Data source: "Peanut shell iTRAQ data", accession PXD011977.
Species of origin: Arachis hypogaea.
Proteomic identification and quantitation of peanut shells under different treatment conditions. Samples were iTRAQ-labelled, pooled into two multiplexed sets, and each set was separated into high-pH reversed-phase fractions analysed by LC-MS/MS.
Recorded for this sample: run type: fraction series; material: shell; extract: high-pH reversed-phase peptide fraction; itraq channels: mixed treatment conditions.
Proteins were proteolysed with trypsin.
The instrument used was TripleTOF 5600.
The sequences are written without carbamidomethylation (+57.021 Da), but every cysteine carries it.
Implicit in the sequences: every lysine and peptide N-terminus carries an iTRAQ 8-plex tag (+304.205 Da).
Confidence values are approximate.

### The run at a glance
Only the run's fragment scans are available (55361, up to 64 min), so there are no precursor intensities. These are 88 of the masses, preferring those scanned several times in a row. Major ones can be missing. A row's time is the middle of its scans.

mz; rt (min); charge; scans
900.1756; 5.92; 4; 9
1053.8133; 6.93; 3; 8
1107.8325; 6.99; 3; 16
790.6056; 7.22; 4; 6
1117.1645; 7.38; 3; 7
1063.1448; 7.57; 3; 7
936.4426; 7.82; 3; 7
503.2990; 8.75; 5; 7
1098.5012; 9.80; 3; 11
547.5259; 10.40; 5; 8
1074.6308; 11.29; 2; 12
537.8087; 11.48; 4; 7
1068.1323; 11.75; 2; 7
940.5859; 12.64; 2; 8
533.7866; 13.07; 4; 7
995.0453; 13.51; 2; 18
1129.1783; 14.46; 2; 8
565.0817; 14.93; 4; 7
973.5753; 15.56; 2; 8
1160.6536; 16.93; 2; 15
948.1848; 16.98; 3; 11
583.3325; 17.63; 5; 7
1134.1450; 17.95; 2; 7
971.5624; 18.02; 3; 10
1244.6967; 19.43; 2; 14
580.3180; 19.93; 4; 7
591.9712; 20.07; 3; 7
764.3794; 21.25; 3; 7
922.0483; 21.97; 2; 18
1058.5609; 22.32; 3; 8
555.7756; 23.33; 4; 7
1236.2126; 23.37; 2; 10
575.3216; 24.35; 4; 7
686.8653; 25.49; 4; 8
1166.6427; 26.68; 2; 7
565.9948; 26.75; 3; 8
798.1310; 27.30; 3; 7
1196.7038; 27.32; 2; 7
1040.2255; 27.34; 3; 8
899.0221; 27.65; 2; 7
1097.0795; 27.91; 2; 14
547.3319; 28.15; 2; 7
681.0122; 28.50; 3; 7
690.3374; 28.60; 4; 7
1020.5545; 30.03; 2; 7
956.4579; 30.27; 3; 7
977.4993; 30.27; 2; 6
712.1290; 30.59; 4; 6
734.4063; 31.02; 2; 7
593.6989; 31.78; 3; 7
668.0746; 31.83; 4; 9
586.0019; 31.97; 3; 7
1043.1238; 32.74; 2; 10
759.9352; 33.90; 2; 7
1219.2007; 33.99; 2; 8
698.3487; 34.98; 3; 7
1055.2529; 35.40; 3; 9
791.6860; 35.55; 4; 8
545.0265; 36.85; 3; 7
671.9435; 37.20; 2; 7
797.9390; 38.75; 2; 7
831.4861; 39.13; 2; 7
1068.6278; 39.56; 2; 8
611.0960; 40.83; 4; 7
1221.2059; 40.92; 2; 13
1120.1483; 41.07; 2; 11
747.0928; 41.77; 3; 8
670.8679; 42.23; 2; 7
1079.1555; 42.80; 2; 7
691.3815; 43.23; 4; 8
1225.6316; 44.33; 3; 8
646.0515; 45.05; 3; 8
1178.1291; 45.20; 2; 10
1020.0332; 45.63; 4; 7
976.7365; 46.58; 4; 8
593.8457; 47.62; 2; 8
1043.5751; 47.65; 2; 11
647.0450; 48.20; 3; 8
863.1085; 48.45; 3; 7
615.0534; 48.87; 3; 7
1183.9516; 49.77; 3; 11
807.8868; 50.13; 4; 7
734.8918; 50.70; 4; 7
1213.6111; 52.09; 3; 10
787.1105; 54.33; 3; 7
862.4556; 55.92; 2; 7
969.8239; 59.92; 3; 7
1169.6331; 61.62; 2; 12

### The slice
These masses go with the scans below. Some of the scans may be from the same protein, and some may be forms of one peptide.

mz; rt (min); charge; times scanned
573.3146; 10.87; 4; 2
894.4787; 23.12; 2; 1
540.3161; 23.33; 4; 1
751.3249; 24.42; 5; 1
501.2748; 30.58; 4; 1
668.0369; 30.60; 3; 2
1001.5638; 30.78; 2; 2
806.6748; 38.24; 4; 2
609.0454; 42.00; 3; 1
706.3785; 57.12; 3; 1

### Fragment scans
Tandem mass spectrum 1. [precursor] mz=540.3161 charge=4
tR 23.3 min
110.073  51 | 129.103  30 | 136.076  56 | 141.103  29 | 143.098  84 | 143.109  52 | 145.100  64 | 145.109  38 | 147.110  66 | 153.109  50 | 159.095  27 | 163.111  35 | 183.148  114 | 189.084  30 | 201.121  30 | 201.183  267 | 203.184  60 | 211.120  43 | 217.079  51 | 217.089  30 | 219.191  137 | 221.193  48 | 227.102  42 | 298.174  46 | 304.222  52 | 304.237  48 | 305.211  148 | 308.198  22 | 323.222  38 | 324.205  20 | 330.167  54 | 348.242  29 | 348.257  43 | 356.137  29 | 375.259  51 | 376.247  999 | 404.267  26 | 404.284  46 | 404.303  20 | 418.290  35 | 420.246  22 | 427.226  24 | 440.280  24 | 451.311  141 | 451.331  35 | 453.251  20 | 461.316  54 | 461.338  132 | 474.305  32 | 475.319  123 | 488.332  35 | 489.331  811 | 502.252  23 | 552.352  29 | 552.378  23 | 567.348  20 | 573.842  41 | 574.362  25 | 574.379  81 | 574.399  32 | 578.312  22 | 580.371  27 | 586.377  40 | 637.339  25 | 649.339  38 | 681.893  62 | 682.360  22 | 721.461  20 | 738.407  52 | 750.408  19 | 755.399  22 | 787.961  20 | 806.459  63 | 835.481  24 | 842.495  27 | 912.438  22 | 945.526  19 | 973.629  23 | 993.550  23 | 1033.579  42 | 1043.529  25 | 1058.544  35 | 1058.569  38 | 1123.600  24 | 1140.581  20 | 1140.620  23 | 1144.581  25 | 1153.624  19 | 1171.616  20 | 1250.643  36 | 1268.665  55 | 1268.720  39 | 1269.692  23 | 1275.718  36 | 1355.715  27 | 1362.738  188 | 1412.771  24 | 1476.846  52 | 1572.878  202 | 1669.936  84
Identified fragments:
SE-CO internal 189.084
LS internal 201.121
SE internal 217.079
PE internal 227.102
PLS internal 298.174
intact tag 305.211
LSE internal 330.167
a(1) 348.257
b(1) 376.247
y(1) 451.311
a(2) 461.338
b(2) 489.331
y(7) 2+ 573.842
y(2) 580.371
b(3) 586.377
y(9) 2+ 681.893
y(10) 2+ 738.407
y(4) 806.459
y(12) 2+ 835.481
y(5)-NH3 945.526
y(6) 1033.579
y(8) 1275.718
y(9) 1362.738
y(11) 1572.878
y(12) 1669.936
Possible identities:
  ALPPLSELARPEEK - 0.99

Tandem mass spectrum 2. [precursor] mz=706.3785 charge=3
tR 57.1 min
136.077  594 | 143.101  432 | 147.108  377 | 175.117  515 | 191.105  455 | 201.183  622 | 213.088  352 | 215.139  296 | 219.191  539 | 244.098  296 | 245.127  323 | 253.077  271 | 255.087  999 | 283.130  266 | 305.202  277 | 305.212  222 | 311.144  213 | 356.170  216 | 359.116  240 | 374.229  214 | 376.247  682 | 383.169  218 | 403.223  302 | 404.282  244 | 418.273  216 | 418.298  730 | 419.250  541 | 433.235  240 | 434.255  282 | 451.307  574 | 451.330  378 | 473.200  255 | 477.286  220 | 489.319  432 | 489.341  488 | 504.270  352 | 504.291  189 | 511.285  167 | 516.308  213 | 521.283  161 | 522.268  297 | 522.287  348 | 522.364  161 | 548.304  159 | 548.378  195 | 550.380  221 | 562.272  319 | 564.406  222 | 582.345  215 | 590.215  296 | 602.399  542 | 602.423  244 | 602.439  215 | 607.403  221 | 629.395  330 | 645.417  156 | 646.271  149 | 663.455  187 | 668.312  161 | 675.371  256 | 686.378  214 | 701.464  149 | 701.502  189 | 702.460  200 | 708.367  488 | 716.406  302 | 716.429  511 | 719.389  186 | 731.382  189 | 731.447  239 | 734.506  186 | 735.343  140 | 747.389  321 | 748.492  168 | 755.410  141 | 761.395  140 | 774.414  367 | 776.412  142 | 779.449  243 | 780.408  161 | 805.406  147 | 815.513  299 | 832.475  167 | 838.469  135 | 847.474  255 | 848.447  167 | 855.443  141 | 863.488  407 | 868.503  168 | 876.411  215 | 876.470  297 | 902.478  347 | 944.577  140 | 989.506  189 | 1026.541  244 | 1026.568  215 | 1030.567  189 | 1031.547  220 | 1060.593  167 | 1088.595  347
Identified fragments:
immonium Y 136.077
y(1) 175.117
intact tag 305.212
y(3) 403.223
b(1) 418.298
b(2) 489.341
y(4) 516.308
b(3) 602.423
y(5) 629.395
y(6) 716.429
y(7) 863.488
b(6) 944.577
y(8) 1026.568
Possible identities:
  LALVNEM[Oxidation]YFSIILDR - 0.99

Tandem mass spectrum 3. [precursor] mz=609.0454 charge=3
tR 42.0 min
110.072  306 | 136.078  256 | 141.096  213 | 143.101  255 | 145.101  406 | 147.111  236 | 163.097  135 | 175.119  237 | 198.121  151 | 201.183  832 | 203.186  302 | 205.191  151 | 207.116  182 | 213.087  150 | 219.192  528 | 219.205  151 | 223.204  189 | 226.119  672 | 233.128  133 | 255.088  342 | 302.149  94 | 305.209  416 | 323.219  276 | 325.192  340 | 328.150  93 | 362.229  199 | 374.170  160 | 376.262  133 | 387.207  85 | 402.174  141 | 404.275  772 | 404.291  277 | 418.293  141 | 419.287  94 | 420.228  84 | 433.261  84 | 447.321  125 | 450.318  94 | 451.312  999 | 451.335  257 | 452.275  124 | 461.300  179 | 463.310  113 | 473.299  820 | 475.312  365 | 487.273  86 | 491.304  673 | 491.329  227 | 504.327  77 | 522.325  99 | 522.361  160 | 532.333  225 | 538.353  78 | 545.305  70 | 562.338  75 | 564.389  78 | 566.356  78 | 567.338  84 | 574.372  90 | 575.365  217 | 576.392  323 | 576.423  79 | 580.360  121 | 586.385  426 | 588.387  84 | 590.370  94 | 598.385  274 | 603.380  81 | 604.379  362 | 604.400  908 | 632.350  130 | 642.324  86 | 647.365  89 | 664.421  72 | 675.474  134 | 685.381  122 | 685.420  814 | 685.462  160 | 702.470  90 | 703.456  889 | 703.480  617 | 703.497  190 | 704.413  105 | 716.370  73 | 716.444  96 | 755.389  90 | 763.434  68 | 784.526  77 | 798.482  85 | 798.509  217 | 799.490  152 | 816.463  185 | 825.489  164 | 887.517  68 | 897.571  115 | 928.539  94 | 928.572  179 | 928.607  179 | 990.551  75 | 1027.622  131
Identified fragments:
intact tag 305.209
b(1) 404.275
y(1) 451.312
a(2) 463.310
b(2)-H2O 473.299
b(2) 491.304
a(3) 576.392
b(3)-H2O 586.385
y(2) 598.385
prec-NH3 3+ 603.380
b(3) 604.400
y(3) 685.420
b(4)-H2O 685.462
b(4) 703.456
y(4) 798.509
y(5) 897.571
b(6) 928.572
Possible identities:
  VSIVPQVLSFK - 0.99

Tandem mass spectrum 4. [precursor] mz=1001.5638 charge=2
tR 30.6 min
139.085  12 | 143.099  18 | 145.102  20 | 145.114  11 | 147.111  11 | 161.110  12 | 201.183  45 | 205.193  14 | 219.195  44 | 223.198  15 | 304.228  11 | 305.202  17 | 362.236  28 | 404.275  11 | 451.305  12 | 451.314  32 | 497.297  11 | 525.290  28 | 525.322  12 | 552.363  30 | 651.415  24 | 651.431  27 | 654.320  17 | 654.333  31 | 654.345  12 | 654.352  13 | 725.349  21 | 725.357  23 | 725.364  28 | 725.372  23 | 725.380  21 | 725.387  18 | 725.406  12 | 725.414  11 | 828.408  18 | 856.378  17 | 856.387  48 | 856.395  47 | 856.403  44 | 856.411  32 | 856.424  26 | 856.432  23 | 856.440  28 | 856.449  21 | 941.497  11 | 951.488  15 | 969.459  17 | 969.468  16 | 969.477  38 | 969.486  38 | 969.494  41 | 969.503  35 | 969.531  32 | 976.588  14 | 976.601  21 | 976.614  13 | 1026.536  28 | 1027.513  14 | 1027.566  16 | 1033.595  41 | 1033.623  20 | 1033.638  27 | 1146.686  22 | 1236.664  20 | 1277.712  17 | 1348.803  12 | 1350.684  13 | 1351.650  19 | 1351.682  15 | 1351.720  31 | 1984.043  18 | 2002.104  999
Identified fragments:
b(1) 362.236
y(1) 451.314
a(2) 497.297
b(2) 525.290
y(2) 552.363
y(3) 651.431
b(3) 654.345
b(4) 725.380
b(5) 856.424
b(6)-H2O 951.488
b(6) 969.503
y(6) 976.601
b(7) 1026.536
y(7) 1033.623
y(8) 1146.686
b(9) 1236.664
y(10) 1348.803
b(10) 1351.682
Possible identities:
  GYEAMLGPIDVTK - 0.99

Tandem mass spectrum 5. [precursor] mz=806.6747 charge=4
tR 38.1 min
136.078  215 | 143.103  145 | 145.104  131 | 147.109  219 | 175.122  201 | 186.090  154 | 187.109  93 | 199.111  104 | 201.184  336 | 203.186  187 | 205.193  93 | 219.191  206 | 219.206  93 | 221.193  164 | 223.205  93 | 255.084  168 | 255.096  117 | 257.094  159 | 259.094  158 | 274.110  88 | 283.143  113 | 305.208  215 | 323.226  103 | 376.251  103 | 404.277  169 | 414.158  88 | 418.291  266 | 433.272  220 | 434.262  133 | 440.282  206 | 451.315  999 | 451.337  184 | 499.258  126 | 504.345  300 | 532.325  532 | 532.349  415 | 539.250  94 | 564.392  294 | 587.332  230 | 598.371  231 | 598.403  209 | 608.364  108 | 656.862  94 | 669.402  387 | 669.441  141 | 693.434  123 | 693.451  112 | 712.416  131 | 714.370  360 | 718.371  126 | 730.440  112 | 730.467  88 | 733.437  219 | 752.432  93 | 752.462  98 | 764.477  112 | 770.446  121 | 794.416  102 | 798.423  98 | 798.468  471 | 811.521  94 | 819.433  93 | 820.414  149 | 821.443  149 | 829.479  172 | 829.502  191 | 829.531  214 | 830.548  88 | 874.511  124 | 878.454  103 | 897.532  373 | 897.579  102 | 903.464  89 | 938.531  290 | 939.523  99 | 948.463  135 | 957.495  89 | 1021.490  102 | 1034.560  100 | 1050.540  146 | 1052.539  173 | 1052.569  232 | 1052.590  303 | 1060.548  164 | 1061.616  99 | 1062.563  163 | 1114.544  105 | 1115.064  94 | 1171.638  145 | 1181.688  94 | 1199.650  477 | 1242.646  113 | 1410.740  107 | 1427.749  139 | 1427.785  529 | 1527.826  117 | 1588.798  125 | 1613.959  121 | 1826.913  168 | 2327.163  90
Identified fragments:
b(1) 418.291
b(6) 2+ 434.262
y(1) 451.315
b(10) 2+ 656.862
b(4) 669.402
b(11) 2+ 714.370
b(5)-H2O 752.432
b(5) 770.446
y(4) 798.468
b(15) 2+ 878.454
y(5) 897.532
b(7) 938.531
b(17)-H2O 2+ 948.463
b(17) 2+ 957.495
b(8)-H2O 1034.560
b(8) 1052.569
b(20) 2+ 1114.544
y(8) 1181.688
b(9) 1199.650
b(11)-NH3 1410.740
b(11) 1427.749
b(16) 1826.913
b(21) 2327.163
Possible identities:
  LHGGTPANFLDVGGN[Deamidated]ASEGQVVEAFK - 0.90

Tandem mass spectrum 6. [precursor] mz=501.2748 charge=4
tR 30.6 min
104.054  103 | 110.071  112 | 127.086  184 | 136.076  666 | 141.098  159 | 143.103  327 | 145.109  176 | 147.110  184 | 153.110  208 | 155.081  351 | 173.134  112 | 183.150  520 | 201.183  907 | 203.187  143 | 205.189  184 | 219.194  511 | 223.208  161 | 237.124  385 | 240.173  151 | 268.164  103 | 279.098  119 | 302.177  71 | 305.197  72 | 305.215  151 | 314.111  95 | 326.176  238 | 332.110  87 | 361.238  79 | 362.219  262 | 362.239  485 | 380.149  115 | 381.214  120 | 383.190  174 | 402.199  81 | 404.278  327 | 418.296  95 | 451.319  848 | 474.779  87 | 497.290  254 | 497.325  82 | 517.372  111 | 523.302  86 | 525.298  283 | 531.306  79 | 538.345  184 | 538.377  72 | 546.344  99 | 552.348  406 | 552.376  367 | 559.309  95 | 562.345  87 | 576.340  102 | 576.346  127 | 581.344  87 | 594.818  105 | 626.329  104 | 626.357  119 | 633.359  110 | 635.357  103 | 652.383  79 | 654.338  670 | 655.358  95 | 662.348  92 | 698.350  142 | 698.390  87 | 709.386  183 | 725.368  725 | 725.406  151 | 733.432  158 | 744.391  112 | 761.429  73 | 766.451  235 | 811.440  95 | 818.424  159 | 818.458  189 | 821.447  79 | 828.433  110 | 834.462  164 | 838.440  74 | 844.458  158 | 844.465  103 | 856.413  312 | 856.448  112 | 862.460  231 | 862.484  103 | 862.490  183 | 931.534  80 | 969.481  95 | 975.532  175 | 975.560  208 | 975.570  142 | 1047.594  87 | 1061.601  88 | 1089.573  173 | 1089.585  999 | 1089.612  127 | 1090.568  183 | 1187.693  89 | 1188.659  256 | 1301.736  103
Same neutral mass as scan 4, in a different charge state and at about the same time. The peaks in common include that scan's b(1), b(2), b(3), b(4), b(5), y(1) and y(2).
Identified fragments:
immonium M 104.054
immonium Y 136.076
LGP internal 268.164
intact tag 305.215
b(1) 362.239
GPID internal 383.190
y(1) 451.319
b(2) 525.298
y(2) 552.376
a(3) 626.357
b(3) 654.338
b(4) 725.368
y(4) 766.451
b(5) 856.413
Possible identities:
  GYEAMLGPIDVTK - 0.99

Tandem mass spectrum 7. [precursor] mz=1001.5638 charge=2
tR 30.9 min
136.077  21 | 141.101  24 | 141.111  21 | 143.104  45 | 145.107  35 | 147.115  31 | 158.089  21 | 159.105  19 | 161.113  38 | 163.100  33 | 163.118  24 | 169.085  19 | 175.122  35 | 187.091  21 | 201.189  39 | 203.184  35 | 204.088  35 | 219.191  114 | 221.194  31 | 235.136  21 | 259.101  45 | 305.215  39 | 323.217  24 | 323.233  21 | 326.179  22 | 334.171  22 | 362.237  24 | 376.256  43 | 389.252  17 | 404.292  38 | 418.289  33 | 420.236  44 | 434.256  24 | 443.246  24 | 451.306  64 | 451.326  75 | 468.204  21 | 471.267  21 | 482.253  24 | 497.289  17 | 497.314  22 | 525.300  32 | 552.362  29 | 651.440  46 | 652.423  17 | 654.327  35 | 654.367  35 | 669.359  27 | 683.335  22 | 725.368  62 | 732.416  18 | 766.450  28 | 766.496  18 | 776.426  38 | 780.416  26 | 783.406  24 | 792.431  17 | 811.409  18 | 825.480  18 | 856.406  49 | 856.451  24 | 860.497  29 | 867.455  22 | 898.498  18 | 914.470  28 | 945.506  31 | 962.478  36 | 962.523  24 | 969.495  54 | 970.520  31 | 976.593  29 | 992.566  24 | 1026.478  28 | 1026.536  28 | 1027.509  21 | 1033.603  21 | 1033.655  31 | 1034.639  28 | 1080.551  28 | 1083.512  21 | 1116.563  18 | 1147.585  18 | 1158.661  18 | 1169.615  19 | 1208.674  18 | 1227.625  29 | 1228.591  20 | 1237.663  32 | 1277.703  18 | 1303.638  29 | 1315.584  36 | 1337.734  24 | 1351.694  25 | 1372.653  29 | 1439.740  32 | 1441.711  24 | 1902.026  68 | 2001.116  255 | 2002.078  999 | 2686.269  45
Same precursor as scan 4 and at about the same time. Shared peaks include that scan's b(5), b(6), b(7), b(10), y(2), y(3), y(6) and y(7).
Identified fragments:
immonium Y 136.077
b(1) 362.237
y(1) 451.326
b(2) 525.300
y(2) 552.362
y(3) 651.440
b(3) 654.327
b(4) 725.368
y(4) 766.450
b(5) 856.406
b(6) 969.495
y(6) 976.593
prec-H2O 2+ 992.566
b(7) 1026.536
y(7) 1033.603
b(10) 1351.694
Possible identities:
  GYEAMLGPIDVTK - 0.90

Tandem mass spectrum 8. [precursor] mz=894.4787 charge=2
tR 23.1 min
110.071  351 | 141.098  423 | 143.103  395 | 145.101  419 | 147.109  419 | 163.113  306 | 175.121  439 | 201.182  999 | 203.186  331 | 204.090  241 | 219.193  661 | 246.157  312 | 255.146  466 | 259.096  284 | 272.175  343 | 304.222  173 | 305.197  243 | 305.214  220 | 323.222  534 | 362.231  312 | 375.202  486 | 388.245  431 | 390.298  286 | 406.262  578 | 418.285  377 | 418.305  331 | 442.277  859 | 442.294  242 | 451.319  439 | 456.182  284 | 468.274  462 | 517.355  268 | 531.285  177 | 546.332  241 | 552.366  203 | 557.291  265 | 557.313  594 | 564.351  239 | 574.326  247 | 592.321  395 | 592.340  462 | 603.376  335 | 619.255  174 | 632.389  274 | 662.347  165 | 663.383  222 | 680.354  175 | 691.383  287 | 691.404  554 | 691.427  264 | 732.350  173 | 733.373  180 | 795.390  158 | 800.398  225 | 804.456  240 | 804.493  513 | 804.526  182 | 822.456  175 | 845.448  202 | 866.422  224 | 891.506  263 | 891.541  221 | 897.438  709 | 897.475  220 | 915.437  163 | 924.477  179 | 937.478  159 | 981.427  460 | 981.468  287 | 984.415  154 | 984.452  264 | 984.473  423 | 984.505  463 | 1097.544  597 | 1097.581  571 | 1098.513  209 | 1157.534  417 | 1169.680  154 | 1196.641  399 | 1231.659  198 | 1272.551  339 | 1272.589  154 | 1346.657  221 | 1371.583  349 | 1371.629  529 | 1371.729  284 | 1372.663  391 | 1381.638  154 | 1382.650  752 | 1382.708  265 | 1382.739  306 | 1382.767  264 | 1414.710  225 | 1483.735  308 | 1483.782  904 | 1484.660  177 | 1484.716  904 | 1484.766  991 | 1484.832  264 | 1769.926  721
Identified fragments:
y(1) 175.121
y(2)-NH3 255.146
y(2) 272.175
intact tag 305.214
b(1) 406.262
y(4) 442.277
y(5) 557.313
a(2) 564.351
b(2)-H2O 574.326
b(2) 592.340
b(3) 691.404
y(8) 800.398
b(4) 804.493
b(5) 891.541
y(9) 897.438
y(10) 984.473
y(11) 1097.544
y(12) 1196.641
b(9) 1231.659
y(13) 1382.708
Possible identities:
  TWVISPGADDVAPR - 0.99

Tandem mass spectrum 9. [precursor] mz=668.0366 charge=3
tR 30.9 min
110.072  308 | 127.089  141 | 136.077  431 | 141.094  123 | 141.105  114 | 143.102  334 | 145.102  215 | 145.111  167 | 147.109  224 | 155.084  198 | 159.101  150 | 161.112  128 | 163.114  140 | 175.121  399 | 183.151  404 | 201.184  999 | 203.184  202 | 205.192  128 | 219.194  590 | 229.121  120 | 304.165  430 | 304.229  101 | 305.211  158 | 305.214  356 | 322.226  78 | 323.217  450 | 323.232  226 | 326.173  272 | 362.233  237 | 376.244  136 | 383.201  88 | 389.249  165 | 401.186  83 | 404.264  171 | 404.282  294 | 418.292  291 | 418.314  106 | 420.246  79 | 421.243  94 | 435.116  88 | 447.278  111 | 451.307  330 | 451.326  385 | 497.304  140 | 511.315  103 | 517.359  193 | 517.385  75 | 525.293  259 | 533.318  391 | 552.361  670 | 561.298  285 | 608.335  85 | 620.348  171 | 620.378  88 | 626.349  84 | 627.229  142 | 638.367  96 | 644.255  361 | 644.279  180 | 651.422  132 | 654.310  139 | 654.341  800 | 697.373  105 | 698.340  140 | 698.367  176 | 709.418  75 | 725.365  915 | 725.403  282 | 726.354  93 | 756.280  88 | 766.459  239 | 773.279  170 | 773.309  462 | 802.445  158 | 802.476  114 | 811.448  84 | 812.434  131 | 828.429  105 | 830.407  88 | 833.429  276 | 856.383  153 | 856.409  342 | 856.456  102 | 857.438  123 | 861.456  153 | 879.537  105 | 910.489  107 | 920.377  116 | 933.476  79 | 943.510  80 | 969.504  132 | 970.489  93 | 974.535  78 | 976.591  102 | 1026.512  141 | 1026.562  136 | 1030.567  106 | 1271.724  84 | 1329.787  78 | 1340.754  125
Same neutral mass as scan 6, at another charge and at about the same time. The peaks in common include that scan's b(1), b(2), b(3), b(4), b(5), y(1) and y(4).
Identified fragments:
immonium Y 136.077
intact tag 305.211
b(1) 362.233
y(1) 451.326
a(2) 497.304
b(2) 525.293
y(2) 552.361
a(3) 626.349
y(3) 651.422
b(3) 654.341
a(4) 697.373
b(4) 725.365
y(4) 766.459
y(12)-NH3 2+ 812.434
b(5) 856.409
y(5) 879.537
b(6) 969.504
y(6) 976.591
b(7) 1026.512
Possible identities:
  GYEAMLGPIDVTK - 0.99

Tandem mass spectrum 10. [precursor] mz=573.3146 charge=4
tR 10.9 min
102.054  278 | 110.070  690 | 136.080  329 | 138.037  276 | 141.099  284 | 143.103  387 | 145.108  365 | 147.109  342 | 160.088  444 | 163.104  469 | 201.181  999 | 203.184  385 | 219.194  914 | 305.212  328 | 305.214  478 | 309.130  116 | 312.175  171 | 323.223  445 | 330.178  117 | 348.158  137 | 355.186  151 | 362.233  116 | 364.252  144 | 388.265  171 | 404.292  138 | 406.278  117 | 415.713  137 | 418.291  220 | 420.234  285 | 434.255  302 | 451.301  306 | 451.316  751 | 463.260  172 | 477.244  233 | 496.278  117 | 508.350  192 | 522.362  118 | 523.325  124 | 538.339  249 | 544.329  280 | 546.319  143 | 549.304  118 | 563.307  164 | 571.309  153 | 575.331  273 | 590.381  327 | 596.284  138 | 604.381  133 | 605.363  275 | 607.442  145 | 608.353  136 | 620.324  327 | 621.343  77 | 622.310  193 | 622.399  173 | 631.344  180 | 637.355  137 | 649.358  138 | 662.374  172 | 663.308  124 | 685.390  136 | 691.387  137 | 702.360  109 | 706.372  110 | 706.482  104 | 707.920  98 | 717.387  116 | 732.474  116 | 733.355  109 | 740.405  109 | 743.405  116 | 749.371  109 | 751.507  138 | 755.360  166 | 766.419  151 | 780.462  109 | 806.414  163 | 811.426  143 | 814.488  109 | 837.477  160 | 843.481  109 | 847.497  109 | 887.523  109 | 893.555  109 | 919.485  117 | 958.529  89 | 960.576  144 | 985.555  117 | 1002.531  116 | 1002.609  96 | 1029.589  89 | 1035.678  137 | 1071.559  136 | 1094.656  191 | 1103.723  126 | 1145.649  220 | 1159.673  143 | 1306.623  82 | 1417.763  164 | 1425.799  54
Identified fragments:
immonium E 102.054
immonium H 110.070
intact tag 305.212
b(1) 434.255
y(1) 451.316
b(6)-H2O 2+ 496.278
y(2) 522.362
b(2) 563.307
b(3) 662.374
b(9) 2+ 702.360
y(10) 2+ 766.419
y(5) 887.523
Possible identities:
  EEVPHLQHEHDLAK - 0.55

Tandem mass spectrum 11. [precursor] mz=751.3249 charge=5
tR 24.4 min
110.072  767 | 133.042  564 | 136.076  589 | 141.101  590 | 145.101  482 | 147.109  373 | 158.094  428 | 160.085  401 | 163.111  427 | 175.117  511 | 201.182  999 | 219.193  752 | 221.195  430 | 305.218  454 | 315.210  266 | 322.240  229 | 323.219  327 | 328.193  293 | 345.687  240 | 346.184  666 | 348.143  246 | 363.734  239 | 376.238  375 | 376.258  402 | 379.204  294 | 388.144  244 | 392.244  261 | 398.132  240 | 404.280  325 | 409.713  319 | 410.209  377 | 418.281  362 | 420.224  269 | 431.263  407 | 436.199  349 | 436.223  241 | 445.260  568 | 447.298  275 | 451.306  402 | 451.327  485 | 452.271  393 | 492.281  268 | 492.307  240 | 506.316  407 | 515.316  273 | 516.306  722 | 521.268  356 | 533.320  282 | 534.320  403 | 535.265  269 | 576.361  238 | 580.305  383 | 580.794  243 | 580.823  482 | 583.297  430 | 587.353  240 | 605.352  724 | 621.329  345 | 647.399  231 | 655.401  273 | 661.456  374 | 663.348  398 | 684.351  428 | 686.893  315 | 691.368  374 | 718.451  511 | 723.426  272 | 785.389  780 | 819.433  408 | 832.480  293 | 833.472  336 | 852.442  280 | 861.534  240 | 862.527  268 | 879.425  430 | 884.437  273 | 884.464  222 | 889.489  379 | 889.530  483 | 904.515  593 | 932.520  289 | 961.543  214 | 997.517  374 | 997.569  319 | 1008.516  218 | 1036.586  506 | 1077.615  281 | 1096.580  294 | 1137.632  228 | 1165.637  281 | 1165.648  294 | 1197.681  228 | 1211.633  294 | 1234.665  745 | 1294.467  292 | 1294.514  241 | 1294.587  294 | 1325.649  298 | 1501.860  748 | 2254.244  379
Identified fragments: nothing assigned
Possible identities: no confident match

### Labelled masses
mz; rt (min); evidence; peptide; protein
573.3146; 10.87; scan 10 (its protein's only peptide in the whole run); EEVPHLQHEHDLAK (uncertain); F-box domain-containing protein (A0A444YY60), if the peptide is right (rests on one peptide)
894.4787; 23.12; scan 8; TWVISPGADDVAPR; Probable glutamyl endopeptidase, chloroplastic (A0A445CMP0)
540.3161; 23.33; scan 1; ALPPLSELARPEEK; Probable glutamyl endopeptidase, chloroplastic (A0A445CMP0)
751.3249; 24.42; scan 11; no label; -
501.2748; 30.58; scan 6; GYEAMLGPIDVTK; Subtilisin-like protease SBT1.7 (A0A445ETI5)
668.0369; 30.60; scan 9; GYEAMLGPIDVTK; Subtilisin-like protease SBT1.7 (A0A445ETI5)
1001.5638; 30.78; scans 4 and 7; GYEAMLGPIDVTK; Subtilisin-like protease SBT1.7 (A0A445ETI5)
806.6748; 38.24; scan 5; LHGGTPANFLDVGGN[Deamidated]ASEGQVVEAFK; Succinate--CoA ligase [ADP-forming] subunit beta, mitochondrial (A0A445EGP6)
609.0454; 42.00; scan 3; VSIVPQVLSFK; Subtilisin-like protease SBT1.7 (A0A445ETI5)
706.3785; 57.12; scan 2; LALVNEM[Oxidation]YFSIILDR; Succinate--CoA ligase [ADP-forming] subunit beta, mitochondrial (A0A445EGP6)

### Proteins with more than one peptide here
- Scans 1 and 8: 2 peptides of Probable glutamyl endopeptidase, chloroplastic (Ahy_A06g027117, A0A445CMP0). These scans cover residues 192-205 and 545-558 of its 1085 residues.
- Scans 2 and 5: 2 peptides of Succinate--CoA ligase [ADP-forming] subunit beta, mitochondrial (Ahy_A02g009260, A0A445EGP6). These scans cover residues 137-151 and 313-338 of its 421 residues.
- Scans 3, 4, 6, 7 and 9: 2 peptides of Subtilisin-like protease SBT1.7 (Ahy_A01g003473, A0A445ETI5). These scans cover residues 188-200 and 701-711 of its 755 residues.